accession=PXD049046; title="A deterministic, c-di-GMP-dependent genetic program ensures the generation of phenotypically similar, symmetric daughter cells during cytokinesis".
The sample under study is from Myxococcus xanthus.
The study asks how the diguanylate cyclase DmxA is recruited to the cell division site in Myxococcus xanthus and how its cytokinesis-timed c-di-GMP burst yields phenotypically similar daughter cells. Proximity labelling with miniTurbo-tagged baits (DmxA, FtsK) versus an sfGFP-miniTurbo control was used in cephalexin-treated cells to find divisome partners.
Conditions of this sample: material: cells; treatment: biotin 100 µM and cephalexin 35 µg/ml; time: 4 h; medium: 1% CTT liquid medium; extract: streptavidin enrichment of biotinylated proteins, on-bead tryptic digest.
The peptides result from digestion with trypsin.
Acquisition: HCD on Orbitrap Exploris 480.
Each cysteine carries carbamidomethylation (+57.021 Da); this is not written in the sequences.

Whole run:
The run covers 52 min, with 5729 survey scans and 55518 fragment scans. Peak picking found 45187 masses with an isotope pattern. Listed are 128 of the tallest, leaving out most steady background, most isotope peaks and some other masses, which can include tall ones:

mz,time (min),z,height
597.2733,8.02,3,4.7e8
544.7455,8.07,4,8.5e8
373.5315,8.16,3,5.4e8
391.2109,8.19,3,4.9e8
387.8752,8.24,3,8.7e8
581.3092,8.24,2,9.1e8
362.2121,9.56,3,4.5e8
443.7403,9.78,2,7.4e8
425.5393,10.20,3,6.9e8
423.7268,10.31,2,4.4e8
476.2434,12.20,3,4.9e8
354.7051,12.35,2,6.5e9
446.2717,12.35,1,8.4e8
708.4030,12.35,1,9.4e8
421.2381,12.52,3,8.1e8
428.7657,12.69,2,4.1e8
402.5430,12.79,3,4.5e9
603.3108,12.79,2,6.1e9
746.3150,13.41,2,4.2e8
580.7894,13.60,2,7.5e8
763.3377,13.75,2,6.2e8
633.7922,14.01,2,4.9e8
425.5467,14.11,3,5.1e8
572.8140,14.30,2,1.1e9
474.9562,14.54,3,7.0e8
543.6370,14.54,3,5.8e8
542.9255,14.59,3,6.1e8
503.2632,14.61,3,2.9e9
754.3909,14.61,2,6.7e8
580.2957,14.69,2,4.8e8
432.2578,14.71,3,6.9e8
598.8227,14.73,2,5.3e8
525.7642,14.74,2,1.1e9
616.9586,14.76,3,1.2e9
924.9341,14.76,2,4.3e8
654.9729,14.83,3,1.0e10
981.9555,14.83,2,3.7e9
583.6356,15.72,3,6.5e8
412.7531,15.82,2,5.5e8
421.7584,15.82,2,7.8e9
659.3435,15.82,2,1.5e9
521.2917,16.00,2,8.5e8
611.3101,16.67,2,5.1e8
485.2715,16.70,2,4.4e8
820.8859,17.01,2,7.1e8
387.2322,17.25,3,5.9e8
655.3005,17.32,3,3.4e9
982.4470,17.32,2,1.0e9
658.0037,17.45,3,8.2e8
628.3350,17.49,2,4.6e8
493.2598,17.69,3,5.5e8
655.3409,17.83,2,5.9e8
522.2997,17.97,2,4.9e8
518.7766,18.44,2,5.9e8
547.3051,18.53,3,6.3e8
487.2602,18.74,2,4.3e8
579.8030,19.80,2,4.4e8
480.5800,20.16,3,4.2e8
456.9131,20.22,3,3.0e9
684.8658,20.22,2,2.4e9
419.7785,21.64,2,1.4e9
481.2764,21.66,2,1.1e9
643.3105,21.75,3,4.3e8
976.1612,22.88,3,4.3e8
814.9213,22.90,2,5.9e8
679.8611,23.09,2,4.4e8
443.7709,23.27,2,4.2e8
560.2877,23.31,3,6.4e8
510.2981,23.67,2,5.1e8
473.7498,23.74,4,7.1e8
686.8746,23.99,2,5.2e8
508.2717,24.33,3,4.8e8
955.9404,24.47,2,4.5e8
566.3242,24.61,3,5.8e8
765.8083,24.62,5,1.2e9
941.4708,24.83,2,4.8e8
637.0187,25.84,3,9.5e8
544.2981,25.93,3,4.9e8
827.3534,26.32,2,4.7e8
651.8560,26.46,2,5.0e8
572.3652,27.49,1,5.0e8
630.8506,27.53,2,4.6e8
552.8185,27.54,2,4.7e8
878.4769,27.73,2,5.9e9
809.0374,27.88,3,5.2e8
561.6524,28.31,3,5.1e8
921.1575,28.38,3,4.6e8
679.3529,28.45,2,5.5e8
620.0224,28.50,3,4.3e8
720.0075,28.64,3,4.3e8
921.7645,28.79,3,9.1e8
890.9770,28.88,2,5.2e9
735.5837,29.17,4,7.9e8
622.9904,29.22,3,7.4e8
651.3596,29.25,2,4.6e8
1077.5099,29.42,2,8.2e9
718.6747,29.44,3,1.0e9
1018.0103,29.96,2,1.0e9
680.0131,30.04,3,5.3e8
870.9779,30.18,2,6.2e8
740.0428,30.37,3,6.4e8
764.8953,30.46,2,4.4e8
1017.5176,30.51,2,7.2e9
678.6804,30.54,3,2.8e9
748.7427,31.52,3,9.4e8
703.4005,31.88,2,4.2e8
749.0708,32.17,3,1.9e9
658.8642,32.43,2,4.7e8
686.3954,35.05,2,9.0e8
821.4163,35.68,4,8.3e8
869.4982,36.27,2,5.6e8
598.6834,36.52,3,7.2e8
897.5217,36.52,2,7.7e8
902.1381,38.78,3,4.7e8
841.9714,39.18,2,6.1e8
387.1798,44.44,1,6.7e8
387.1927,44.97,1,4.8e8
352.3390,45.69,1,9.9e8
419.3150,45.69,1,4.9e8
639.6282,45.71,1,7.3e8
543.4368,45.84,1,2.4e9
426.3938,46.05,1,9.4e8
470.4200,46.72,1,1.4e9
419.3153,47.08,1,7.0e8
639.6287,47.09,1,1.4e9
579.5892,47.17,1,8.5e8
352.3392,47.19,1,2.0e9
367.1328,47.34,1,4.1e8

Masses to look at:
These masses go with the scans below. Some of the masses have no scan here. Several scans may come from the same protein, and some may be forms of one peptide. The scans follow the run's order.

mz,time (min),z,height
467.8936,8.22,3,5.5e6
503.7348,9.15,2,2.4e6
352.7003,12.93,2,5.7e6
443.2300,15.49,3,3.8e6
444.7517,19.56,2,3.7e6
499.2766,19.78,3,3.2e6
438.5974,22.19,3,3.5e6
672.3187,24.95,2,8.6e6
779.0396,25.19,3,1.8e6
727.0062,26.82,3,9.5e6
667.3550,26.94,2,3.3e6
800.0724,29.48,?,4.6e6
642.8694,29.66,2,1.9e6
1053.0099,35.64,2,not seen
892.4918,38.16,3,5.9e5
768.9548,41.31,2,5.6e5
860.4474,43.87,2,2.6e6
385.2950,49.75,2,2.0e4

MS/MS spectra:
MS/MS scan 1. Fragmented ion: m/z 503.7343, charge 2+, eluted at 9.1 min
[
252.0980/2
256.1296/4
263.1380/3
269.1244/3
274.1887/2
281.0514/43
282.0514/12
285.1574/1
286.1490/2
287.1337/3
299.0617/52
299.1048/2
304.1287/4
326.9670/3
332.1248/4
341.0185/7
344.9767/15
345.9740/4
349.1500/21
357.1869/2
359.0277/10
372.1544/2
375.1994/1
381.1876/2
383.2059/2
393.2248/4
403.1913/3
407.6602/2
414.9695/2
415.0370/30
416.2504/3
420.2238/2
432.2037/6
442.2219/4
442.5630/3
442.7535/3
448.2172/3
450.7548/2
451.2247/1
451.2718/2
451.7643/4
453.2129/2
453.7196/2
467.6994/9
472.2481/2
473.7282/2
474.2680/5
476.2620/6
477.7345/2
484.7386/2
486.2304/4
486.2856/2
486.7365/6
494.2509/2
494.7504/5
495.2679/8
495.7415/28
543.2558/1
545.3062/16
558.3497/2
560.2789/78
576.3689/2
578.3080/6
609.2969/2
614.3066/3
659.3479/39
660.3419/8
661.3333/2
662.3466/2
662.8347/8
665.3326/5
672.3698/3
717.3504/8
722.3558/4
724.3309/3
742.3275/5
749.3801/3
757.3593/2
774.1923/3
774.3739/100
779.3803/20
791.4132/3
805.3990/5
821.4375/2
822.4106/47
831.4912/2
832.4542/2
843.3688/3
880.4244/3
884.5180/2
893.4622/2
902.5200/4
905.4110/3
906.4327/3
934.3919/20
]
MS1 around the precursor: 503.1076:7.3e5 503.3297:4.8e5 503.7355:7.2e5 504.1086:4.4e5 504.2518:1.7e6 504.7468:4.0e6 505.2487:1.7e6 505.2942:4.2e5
Fragment assignments:
mz,ion
774.3739,y8
545.3062,y5
660.3419,y6
717.3504,y7
474.2680,y4
287.1337,y2-NH3
905.4110,y9
757.3593,y8-NH3
453.2129,y9++
286.1490,y2-H2O
Putative peptide: TMGGDAAVER (0.99)
Source protein: DUF2378 family protein (HNV28_17455, A0A7Y4M965)

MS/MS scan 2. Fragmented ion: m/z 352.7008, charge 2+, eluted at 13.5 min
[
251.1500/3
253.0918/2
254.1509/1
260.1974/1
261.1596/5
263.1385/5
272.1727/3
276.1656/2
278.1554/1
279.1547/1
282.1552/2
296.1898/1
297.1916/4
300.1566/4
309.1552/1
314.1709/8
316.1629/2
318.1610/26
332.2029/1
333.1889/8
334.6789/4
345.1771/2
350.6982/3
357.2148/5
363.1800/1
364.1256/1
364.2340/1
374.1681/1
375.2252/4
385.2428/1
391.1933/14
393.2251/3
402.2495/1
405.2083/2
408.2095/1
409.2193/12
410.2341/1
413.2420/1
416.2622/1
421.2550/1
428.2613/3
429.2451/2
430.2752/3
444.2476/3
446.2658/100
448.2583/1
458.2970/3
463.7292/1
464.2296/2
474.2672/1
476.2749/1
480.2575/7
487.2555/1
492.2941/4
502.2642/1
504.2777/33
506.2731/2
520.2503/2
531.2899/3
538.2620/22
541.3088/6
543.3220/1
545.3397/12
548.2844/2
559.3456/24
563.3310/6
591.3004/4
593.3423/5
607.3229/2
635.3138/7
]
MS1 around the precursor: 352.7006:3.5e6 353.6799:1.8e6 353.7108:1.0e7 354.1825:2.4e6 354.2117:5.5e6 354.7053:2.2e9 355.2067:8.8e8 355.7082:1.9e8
Fragment assignments: none
Putative peptide: no confident match

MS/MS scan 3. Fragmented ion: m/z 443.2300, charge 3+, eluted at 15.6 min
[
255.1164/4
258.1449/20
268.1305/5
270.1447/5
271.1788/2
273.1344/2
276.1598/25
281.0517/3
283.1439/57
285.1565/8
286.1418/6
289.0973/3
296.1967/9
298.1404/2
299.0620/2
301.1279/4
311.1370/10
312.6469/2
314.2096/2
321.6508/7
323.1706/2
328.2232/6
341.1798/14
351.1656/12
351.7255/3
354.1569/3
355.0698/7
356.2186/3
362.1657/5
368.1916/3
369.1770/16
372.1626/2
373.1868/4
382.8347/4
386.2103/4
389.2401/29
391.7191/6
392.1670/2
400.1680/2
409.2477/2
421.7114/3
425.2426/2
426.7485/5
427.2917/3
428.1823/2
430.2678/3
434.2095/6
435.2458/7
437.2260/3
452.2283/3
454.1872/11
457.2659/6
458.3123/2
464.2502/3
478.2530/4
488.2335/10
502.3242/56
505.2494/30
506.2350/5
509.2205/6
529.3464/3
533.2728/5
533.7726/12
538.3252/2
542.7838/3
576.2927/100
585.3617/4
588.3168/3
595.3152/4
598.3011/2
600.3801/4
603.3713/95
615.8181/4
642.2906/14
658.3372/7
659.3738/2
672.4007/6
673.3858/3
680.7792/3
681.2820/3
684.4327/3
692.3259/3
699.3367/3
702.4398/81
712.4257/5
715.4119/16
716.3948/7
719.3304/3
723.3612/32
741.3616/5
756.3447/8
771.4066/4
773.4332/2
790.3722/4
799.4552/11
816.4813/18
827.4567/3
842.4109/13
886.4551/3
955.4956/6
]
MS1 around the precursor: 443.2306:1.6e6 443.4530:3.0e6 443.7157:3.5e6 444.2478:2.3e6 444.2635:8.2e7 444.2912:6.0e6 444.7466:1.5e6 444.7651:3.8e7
Fragment assignments:
mz,ion
723.3612,y6-H2O
642.2906,y5
842.4109,y7
533.7726,y9-NH3++
321.6508,y5++
955.4956,y8
741.3616,y6
533.2728,y9-H2O++
615.8181,y10++
478.2530,y8++
373.1868,b3
421.7114,y7++
437.2260,p-H2O+++
312.6469,y5-H2O++
Putative peptide: PFQITVHSQDR (0.90)
Source protein: STAS/SEC14 domain-containing protein (BHS09_31915, A0A4Y6AUX4)

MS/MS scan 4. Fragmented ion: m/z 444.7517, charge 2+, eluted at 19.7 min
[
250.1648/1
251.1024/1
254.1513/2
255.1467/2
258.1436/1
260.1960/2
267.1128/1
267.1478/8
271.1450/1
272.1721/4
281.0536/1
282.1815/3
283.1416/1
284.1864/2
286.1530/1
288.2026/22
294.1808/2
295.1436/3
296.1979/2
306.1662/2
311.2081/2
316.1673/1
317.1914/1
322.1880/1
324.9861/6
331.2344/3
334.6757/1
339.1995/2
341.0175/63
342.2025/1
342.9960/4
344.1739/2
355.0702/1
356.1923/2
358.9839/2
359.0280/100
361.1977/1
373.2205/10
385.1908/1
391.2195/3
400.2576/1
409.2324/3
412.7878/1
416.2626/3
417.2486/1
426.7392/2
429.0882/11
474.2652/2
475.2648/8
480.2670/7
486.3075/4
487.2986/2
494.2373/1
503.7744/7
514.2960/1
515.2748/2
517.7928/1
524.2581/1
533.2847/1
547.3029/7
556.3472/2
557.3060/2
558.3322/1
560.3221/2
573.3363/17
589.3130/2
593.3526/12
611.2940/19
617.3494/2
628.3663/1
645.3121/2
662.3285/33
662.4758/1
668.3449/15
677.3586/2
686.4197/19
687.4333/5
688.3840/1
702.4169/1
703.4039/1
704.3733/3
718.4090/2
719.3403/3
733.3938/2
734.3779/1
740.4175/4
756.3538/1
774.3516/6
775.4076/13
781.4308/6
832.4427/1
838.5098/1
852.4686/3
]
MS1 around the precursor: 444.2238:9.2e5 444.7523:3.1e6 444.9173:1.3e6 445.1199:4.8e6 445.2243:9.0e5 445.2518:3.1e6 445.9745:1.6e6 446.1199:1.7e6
Fragment assignments:
mz,ion
686.4197,y6
573.3363,y5
373.2205,y3
486.3075,y4
409.2324,y7++
356.1923,y3-NH3
316.1673,b3
385.1908,b4-H2O
Putative peptide: AMLSIPTR (0.80) / something else (0.20)
Source protein: STAS/SEC14 domain-containing protein (BHS09_31915, A0A4Y6AUX4), if the peptide is right
Likely co-fragmented peptide: VNIGPALGHADLR [z=3] - y2 288.2026, y4 474.2652, y6 668.3449, y7 781.4308, y8 852.4686

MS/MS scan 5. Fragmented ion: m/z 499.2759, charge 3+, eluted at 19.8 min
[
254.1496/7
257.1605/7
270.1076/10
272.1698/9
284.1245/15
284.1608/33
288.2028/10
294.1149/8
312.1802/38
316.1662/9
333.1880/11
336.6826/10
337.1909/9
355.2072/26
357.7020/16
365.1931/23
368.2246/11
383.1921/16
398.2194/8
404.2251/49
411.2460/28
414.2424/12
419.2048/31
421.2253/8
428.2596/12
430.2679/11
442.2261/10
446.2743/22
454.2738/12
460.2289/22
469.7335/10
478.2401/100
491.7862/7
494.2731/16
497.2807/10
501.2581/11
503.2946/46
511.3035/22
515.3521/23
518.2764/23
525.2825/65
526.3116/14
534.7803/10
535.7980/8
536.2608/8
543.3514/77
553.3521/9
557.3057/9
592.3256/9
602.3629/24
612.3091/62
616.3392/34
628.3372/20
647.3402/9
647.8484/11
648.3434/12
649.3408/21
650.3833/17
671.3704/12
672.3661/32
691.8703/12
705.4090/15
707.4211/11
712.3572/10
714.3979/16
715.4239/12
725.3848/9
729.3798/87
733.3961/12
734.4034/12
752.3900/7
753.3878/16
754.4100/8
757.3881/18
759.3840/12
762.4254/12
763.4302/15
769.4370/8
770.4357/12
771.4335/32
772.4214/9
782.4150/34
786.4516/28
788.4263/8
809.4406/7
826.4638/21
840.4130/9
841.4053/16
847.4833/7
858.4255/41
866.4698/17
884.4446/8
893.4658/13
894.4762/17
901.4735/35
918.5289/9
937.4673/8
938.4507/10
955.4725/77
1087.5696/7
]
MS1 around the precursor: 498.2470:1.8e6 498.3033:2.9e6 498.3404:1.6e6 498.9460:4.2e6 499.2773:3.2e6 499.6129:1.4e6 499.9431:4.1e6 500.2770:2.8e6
Fragment assignments:
mz,ion
612.3091,b6
782.4150,b8
771.4335,y7
419.2048,y3
355.2072,y3-CH4SO
518.2764,y4
383.1921,b8-NH3++
714.3979,y6
357.7020,y6++
454.2738,y4-CH4SO
707.4211,y7-CH4SO
501.2581,y4-NH3
497.2807,b5
725.3848,b7
398.2194,b4
Putative peptide: RGPSVDLGPVVPM[+15.9949]R (0.90)
Source protein: Cytochrome c domain-containing protein (MXAN_0363, Q1DFD6)
Likely co-fragmented peptide: KLSTLPEGFNVHR [z=3] - y2 312.1802, y3 411.2460, b4 430.2679, b5 543.3514, y6 729.3798, b8 826.4638, y7 858.4255, y8 955.4725

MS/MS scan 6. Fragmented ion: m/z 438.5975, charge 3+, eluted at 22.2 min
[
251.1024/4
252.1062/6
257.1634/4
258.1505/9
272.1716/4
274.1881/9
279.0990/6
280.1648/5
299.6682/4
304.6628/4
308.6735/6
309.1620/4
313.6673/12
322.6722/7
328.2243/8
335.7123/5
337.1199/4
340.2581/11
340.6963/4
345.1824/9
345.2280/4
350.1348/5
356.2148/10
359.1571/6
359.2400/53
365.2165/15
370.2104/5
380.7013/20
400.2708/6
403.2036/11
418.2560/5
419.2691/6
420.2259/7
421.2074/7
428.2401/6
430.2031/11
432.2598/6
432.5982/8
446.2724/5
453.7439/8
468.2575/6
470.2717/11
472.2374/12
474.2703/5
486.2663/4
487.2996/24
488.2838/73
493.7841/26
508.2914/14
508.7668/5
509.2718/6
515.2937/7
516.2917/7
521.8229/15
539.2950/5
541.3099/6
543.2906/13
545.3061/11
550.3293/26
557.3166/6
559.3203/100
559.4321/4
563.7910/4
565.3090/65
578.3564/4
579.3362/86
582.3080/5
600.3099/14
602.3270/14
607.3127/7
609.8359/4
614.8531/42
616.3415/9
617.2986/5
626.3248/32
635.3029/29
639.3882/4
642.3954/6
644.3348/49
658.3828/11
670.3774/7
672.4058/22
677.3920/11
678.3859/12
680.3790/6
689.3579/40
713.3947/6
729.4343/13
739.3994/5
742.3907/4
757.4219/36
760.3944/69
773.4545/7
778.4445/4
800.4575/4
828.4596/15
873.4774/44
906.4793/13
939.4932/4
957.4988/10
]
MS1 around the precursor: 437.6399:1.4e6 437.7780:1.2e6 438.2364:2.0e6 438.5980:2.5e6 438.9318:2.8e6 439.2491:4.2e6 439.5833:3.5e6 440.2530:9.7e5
Fragment assignments:
mz,ion
760.3944,y7
873.4774,y8
689.3579,y6
550.3293,y10++
493.7841,y9++
487.2996,y4
380.7013,y7++
602.3270,y5
470.2717,y4-NH3
340.2581,internal-LLL
345.1824,y6++
432.5982,p-H2O+++
328.2243,b3
428.2401,y8-H2O++
400.2708,y3
742.3907,y7-H2O
Putative peptide: TLLLLASDSPKR (0.99)
Source protein: DUF2378 family protein (HNV28_17455, A0A7Y4M965)
Likely co-fragmented peptide: SADRLTLAELAR [z=3] - y3 359.2400, b4 430.2031, y4 488.2838, b5 543.2906, y5 559.3203, b6 644.3348, y6 672.4058, b7 757.4219, y7 773.4545, b8 828.4596, b9 957.4988

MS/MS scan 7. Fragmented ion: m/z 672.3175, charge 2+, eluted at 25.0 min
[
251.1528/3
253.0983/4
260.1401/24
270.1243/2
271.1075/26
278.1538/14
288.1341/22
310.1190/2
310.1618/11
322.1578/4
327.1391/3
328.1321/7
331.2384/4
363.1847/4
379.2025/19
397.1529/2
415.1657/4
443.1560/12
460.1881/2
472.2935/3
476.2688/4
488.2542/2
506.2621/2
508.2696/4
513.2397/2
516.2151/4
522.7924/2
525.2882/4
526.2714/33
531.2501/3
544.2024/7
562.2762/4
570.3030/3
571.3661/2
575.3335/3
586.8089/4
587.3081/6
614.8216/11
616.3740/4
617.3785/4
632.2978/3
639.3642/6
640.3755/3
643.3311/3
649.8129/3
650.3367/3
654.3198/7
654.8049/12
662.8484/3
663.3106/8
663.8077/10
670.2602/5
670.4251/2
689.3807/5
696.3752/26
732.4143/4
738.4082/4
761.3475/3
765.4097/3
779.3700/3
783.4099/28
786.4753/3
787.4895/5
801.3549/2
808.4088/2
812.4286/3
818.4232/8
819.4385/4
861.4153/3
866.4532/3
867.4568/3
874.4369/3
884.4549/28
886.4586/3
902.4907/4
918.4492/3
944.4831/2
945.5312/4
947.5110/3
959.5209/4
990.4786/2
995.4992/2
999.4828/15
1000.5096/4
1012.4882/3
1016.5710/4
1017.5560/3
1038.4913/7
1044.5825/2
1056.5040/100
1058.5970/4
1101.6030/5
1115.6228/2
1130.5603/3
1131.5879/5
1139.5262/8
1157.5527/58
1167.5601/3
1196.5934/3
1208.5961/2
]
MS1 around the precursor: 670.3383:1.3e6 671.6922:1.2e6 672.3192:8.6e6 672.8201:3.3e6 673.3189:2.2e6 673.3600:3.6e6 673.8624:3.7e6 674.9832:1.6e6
Fragment assignments:
mz,ion
1056.5040,y10
1157.5527,y11
526.2714,y4
884.4549,y8
783.4099,y7
696.3752,y6
260.1401,a2
288.1341,b2
379.2025,y3
999.4828,y9
278.1538,y2
663.8077,p-NH3++
663.3106,p-H2O++
1038.4913,y10-H2O
866.4532,y8-H2O
460.1881,b4
270.1243,b2-H2O
Putative peptide: WTGDTSGIFTMK (0.99)
Source protein: DUF2378 family protein (HNV28_17455, A0A7Y4M965)

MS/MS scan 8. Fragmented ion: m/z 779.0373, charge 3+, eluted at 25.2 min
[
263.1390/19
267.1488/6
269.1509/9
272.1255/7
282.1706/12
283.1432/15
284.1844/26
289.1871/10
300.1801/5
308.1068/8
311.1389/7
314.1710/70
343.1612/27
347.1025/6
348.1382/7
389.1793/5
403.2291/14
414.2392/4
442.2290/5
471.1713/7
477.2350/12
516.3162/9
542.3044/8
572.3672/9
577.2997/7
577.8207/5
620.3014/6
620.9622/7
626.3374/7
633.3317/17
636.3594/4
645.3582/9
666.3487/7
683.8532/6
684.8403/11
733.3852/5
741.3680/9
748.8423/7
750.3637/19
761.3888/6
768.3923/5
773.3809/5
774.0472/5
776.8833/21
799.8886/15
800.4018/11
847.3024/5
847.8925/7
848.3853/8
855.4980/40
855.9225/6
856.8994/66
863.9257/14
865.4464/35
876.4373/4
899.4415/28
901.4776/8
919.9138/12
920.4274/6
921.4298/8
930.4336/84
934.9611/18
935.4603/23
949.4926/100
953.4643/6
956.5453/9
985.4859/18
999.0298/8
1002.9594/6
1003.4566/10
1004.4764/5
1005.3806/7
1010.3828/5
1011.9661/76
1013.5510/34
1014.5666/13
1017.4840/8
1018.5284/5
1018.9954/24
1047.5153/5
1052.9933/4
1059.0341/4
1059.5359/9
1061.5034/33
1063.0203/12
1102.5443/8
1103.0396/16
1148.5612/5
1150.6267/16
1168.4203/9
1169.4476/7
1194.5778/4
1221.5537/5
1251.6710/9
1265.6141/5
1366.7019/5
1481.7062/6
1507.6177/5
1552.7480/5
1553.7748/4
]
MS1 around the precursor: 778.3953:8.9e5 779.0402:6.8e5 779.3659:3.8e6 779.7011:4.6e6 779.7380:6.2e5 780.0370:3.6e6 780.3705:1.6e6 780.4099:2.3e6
Fragment assignments:
mz,ion
899.4415,y17++
935.4603,y18++ isotope
750.3637,y14++
934.9611,y18++
985.4859,y19++
1103.0396,y21++ isotope
799.8886,y15++
863.9257,y16++
684.8403,y13++
1003.4566,b20++ isotope
741.3680,y14-H2O++
572.3672,y5
1059.5359,y20++ isotope
1102.5443,y21++
348.1382,b3-H2O
1002.9594,b20++
1481.7062,y14-H2O
1059.0341,y20++
Putative peptide: MSFTAAQVMGPEHGGFDGALRR (0.90)
Source protein: DUF2378 family protein (HNV28_17455, A0A7Y4M965)

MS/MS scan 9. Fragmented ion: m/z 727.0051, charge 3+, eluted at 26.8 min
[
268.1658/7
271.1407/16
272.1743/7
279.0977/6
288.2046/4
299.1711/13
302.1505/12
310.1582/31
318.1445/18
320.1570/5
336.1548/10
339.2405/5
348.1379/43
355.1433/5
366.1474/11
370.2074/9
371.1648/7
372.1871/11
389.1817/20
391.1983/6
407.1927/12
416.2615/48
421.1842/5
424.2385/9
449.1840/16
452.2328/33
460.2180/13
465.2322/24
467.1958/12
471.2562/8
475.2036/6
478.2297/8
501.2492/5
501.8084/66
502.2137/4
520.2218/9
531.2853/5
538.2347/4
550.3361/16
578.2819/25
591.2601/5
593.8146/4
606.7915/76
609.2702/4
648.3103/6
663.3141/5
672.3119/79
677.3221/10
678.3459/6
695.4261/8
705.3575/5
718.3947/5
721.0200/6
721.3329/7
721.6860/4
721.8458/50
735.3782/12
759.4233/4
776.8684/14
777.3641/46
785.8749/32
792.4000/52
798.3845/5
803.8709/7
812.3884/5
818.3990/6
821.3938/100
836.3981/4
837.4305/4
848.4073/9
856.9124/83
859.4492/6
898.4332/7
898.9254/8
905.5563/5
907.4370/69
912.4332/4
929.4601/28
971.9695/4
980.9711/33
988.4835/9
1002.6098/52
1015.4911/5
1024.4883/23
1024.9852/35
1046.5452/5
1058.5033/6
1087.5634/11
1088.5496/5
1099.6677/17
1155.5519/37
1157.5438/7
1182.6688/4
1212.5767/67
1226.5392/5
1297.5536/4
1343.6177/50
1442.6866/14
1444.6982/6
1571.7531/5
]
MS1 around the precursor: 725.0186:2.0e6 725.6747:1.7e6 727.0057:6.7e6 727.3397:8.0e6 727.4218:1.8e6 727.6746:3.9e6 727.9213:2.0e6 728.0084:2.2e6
Relative to scan 8, this peptide measures about 156.10 Da lighter. Shifted by that mass, divided by the ion's charge: that scan's y5 to 416.2615 (y4 here), y13++ to 606.7915 (y12++ here), y14++ to 672.3119 (y13++ here), y15++ to 721.8458 (y14++ here), y16++ to 785.8749 (y15++ here).
Fragment assignments:
mz,ion
821.3938,y16++
856.9124,y17++
672.3119,y13++
606.7915,y12++
907.4370,y18++
1212.5767,y12
792.4000,y8
1343.6177,y13
721.8458,y14++
416.2615,y4
777.3641,y15-NH3++
348.1379,b3-H2O
1155.5519,y11
1024.9852,y20++ isotope
980.9711,y19++
785.8749,y15++
929.4601,y9
578.2819,y11++
465.2322,y9++
1024.4883,y20++
318.1445,internal-SFT-H2O
271.1407,internal-AAQ
449.1840,b4-H2O
1442.6866,y14
776.8684,y15-H2O++
299.1711,internal-AQV
735.3782,y7
407.1927,internal-SFTA
467.1958,b4
372.1871,internal-TAAQ
366.1474,b3
336.1548,internal-SFT
370.2074,internal-AAQV
520.2218,b5-H2O
848.4073,y17-NH3++
898.9254,y18-NH3++
721.3329,p-NH3+++
898.4332,y18-H2O++
1058.5033,y10
391.1983,internal-FTAA
531.2853,y5
591.2601,b6-H2O
421.1842,internal-GPEH
812.3884,y16-H2O++
836.3981,b8
971.9695,y19-H2O++
538.2347,b5
912.4332,y9-NH3
288.2046,y2
609.2702,b6
Putative peptide: MSFTAAQVMGPEHGGFDGALR (0.99)
Source protein: DUF2378 family protein (HNV28_17455, A0A7Y4M965)

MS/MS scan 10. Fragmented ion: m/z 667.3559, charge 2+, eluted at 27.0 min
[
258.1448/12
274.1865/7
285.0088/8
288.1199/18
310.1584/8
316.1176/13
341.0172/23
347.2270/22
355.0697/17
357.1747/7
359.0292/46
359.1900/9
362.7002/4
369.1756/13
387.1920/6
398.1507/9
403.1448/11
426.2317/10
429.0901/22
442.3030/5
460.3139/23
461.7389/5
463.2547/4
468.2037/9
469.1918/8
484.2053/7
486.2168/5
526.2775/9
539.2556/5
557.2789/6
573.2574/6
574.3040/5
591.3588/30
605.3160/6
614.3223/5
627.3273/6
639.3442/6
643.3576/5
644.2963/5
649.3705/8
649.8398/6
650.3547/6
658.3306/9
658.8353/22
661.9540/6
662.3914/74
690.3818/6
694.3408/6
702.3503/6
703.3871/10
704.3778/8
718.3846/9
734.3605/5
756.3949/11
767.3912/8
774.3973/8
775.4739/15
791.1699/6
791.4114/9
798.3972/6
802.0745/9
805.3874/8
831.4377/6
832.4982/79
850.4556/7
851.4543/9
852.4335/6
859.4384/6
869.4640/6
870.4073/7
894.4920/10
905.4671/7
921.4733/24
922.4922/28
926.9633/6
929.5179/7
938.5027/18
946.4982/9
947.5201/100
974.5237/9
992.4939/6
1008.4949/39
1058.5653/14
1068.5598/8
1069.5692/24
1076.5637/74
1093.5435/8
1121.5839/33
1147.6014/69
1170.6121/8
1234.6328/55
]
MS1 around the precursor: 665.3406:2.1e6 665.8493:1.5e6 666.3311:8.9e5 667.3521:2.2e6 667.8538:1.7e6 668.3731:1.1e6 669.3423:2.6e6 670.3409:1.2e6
Fragment assignments:
mz,ion
947.5201,y9
832.4982,y8
662.3914,y6
1076.5637,y10
1147.6014,y11
1234.6328,y12
591.3588,y5
460.3139,y4
347.2270,y3
658.8353,p-NH3++
288.1199,internal-SAE
775.4739,y7
1058.5653,y10-H2O
369.1756,b4-H2O
258.1448,b3
403.1448,internal-SAED
359.1900,a4
484.2053,b5-H2O
929.5179,y9-H2O
357.1747,internal-DGLA
387.1920,b4
574.3040,y11++
442.3030,y4-H2O
Putative peptide: VSAEDGLAMLTVK (0.99)
Source protein: histidine kinase (BHS09_16115, A0AAE6G7L5)
Likely co-fragmented peptide: VIISFEEQLAGK [z=2] - y7 774.3973, y8 921.4733, y9 1008.4949, y10 1121.5839

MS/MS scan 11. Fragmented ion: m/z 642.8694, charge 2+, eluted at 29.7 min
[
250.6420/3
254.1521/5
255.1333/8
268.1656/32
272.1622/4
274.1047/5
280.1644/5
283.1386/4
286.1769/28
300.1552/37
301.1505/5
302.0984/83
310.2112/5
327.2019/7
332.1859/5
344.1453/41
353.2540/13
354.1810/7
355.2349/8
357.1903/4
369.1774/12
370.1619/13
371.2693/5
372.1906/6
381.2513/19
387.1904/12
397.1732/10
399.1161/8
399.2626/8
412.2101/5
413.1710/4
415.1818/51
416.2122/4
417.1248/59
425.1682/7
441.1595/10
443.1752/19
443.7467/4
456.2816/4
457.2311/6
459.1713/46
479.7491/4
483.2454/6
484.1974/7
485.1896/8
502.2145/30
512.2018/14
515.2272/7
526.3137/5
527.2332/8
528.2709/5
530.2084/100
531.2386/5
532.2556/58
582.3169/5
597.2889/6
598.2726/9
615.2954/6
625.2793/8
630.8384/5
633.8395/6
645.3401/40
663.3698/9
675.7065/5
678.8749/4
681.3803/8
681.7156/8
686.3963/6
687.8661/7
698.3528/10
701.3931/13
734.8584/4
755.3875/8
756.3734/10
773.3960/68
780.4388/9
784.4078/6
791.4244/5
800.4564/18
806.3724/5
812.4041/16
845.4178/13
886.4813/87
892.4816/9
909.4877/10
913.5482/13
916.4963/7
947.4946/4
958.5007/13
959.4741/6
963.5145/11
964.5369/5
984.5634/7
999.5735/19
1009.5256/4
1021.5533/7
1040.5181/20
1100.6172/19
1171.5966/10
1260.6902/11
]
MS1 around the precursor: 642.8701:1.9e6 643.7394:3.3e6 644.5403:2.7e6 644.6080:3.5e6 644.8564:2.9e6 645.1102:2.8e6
Fragment assignments:
mz,ion
886.4813,y7
773.3960,y6
532.2556,y4
645.3401,y5
268.1656,b3-H2O
286.1769,b3
381.2513,b4-H2O
1100.6172,y9
999.5735,y8
756.3734,y6-NH3
399.2626,b4
355.2349,internal-ILQ
755.3875,y6-H2O
515.2272,y4-NH3
371.2693,a4
443.7467,y7++
456.2816,internal-TILQ
Putative peptide: LATILQIPMER (0.99)
Source protein: Polyketide synthase (mchA, A0A1P8VQ89)
Likely co-fragmented peptide: MENRPLALDMPLSELKNPSIATQHTLHR [z=5] - y4 526.3137, b4 531.2386, y5 663.3698, y6 791.4244, y7 892.4816, y8 963.5145, b9 1040.5181, y11 1260.6902

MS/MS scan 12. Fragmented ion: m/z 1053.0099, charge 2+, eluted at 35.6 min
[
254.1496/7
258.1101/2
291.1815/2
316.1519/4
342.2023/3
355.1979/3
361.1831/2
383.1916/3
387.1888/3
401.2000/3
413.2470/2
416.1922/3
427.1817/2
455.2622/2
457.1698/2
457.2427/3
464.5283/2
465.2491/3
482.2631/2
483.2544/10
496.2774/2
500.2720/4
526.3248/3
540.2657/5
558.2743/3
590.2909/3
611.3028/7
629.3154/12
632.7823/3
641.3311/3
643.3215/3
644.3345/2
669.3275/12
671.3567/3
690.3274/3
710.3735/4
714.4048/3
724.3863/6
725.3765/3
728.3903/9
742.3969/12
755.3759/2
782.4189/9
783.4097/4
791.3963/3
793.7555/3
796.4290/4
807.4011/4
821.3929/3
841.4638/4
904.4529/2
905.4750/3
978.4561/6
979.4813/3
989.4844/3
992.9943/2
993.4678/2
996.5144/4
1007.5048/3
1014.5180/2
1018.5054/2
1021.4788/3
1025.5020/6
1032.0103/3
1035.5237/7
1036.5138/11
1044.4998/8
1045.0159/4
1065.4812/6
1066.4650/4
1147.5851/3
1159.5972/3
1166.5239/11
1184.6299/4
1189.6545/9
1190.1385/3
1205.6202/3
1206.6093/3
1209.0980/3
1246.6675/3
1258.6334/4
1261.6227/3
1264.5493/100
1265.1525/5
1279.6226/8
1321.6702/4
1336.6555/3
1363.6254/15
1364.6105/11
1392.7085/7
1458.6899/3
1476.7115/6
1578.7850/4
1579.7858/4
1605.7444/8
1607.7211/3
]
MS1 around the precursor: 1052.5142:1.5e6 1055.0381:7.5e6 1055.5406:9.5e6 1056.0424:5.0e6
Fragment assignments:
mz,ion
1264.5493,y11
1363.6254,y12
742.3969,b7
629.3154,b6
1044.4998,p-NH3++
1605.7444,y14
254.1496,b3-H2O
611.3028,b6-H2O
1476.7115,y13
724.3863,b7-H2O
841.4638,b8
500.2720,b5
316.1519,internal-SEV
807.4011,y7
383.1916,b4-H2O
342.2023,internal-VEL
714.4048,a7
1458.6899,y13-H2O
632.7823,y11++
401.2000,b4
482.2631,b5-H2O
361.1831,y3
Putative peptide: ALSEVELVPCAEMALMDAR (0.90)
Source protein: Uncharacterized protein (HNV28_07245, A0A7Y4MQ63)

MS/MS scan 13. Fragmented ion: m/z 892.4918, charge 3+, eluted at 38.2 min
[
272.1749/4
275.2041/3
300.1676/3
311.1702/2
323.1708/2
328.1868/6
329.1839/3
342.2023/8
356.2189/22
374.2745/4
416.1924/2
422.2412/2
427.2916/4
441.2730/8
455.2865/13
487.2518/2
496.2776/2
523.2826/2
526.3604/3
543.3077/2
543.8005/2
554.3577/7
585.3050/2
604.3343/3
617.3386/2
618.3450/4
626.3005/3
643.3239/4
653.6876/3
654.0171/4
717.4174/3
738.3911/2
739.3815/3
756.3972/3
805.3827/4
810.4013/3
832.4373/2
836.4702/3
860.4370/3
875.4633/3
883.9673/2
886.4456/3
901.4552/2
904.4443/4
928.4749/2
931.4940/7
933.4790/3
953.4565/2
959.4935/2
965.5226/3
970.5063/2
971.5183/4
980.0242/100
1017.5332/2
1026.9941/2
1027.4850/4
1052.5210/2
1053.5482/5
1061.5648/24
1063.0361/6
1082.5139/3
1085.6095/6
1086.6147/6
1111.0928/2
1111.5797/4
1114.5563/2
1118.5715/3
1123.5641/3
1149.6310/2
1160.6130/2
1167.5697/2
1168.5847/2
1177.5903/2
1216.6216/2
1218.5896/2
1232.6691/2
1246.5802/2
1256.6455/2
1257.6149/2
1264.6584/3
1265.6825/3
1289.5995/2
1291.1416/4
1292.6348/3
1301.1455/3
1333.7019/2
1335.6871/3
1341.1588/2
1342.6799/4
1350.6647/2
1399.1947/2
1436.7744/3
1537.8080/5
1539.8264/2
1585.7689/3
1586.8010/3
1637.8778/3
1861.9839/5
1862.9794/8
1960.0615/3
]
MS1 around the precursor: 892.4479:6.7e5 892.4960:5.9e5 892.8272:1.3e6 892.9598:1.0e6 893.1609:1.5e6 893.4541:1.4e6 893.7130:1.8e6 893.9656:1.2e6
Fragment assignments:
mz,ion
980.0242,y18++
1061.5648,y19++
356.2189,b3
455.2865,b4
342.2023,internal-LEV
441.2730,internal-LEVV
1862.9794,y17 isotope
931.4940,y17++
554.3577,b5
328.1868,internal-EVV
1861.9839,y17
1537.8080,y14
427.2916,a4
374.2745,y3
971.5183,y18-NH3++
1436.7744,y13
1264.6584,y11
329.1839,internal-QVT
526.3604,a5
275.2041,y2
965.5226,y8
717.4174,b6
1160.6130,y21++
323.1708,internal-PPQ
311.1702,internal-QVT-H2O
1256.6455,b23-NH3++
422.2412,internal-PPQV
1149.6310,y10
543.3077,y5-NH3
1111.0928,y20++
1216.6216,y22-NH3++
523.2826,internal-PPQVT
Putative peptide: ILEVVYPPQVTTADLAEYLADVKK (0.99)
Source protein: STAS/SEC14 domain-containing protein (BHS09_31915, A0A4Y6AUX4)

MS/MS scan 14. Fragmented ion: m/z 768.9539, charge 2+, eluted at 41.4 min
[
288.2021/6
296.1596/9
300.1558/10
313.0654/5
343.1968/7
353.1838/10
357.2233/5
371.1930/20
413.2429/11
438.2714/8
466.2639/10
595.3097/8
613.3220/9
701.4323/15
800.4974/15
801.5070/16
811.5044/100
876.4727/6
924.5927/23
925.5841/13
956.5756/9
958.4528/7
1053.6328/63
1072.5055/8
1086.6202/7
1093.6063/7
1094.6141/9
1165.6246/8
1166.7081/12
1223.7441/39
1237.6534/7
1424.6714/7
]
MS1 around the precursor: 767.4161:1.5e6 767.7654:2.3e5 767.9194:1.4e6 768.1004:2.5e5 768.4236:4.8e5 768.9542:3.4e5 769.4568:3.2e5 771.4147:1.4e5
Fragment assignments:
mz,ion
811.5044,y7
1053.6328,y9
1223.7441,y11
924.5927,y8
371.1930,b4
1166.7081,y10
413.2429,internal-LGIE
353.1838,b4-H2O
300.1558,internal-GIE
466.2639,b5-H2O
613.3220,b6
296.1596,b3-H2O
595.3097,b6-H2O
343.1968,a4
876.4727,b9-H2O
288.2021,y2
Putative peptide: EALGIEIPALELLR (0.90)
Source protein: Polyketide synthase (mchA, A0A1P8VQ89)

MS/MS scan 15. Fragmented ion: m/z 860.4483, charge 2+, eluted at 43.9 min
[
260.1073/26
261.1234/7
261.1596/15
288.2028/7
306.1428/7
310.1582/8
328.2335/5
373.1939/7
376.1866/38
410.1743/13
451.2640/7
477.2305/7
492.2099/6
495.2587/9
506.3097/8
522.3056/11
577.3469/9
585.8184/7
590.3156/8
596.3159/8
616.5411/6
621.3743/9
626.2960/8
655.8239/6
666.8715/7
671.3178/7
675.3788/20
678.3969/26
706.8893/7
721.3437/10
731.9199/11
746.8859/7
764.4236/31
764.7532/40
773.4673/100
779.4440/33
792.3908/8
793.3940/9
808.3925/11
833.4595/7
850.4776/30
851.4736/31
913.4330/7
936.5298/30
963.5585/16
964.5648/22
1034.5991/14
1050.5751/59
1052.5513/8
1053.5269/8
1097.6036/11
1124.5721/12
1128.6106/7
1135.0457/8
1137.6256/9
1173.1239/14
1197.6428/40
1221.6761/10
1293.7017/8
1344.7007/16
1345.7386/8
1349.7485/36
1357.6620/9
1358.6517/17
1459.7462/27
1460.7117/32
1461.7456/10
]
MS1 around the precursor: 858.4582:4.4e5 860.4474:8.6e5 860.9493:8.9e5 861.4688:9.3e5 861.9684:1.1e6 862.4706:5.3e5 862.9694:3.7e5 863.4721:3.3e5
Fragment assignments:
mz,ion
773.4673,y7
1050.5751,y9
1197.6428,y10
376.1866,b3
936.5298,y8
1459.7462,y12
1344.7007,y11
261.1596,b2
410.1743,internal-DFF
577.3469,y5
506.3097,y4
288.2028,y2
Putative peptide: FIDFFNYPVAAFLR (0.99)
Source protein: DUF2378 family protein (HNV28_17455, A0A7Y4M965)

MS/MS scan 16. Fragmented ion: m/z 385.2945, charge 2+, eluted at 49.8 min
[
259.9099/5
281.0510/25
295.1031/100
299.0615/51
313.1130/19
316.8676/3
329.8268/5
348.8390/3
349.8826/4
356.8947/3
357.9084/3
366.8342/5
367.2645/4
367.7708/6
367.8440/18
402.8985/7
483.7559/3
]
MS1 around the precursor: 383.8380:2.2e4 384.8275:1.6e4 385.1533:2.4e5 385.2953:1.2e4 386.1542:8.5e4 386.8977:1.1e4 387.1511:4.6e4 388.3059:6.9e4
Fragment assignments: none
Putative peptide: unidentified

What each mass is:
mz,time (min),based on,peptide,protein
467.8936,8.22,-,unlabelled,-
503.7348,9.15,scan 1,TMGGDAAVER,DUF2378 family protein (A0A7Y4M965)
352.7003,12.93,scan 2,unlabelled,-
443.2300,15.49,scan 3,PFQITVHSQDR,STAS/SEC14 domain-containing protein (A0A4Y6AUX4)
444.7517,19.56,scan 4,AMLSIPTR (uncertain),"STAS/SEC14 domain-containing protein (A0A4Y6AUX4), if the peptide is right"
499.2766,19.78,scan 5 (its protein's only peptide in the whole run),RGPSVDLGPVVPM[+15.9949]R,Cytochrome c domain-containing protein (Q1DFD6) (rests on one peptide)
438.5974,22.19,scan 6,TLLLLASDSPKR,DUF2378 family protein (A0A7Y4M965)
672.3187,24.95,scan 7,WTGDTSGIFTMK,DUF2378 family protein (A0A7Y4M965)
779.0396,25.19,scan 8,MSFTAAQVMGPEHGGFDGALRR,DUF2378 family protein (A0A7Y4M965)
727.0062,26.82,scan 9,MSFTAAQVMGPEHGGFDGALR,DUF2378 family protein (A0A7Y4M965)
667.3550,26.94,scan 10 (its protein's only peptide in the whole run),VSAEDGLAMLTVK,histidine kinase (A0AAE6G7L5) (rests on one peptide)
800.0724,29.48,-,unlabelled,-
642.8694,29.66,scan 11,LATILQIPMER,mchA
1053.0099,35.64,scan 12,ALSEVELVPCAEMALMDAR,Uncharacterized protein (A0A7Y4MQ63)
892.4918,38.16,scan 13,ILEVVYPPQVTTADLAEYLADVKK,STAS/SEC14 domain-containing protein (A0A4Y6AUX4)
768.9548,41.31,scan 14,EALGIEIPALELLR,mchA
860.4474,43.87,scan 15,FIDFFNYPVAAFLR,DUF2378 family protein (A0A7Y4M965)
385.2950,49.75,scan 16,unlabelled,-

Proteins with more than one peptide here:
- Scans 1, 6, 7, 8, 9 and 15: 6 peptides of DUF2378 family protein (HNV28_17455, A0A7Y4M965). These scans cover residues 39-48, 58-93, 110-121 and 143-154 of its 198 residues.
- Scans 3 and 13: 2 peptides of STAS/SEC14 domain-containing protein (BHS09_31915, A0A4Y6AUX4). These scans cover residues 2-36 of its 125 residues. Scan 4 may belong here too.
- Scans 11 and 14: 2 peptides of Polyketide synthase (mchA, A0A1P8VQ89). These scans cover residues 2036-2046 and 2072-2085 of its 2159 residues.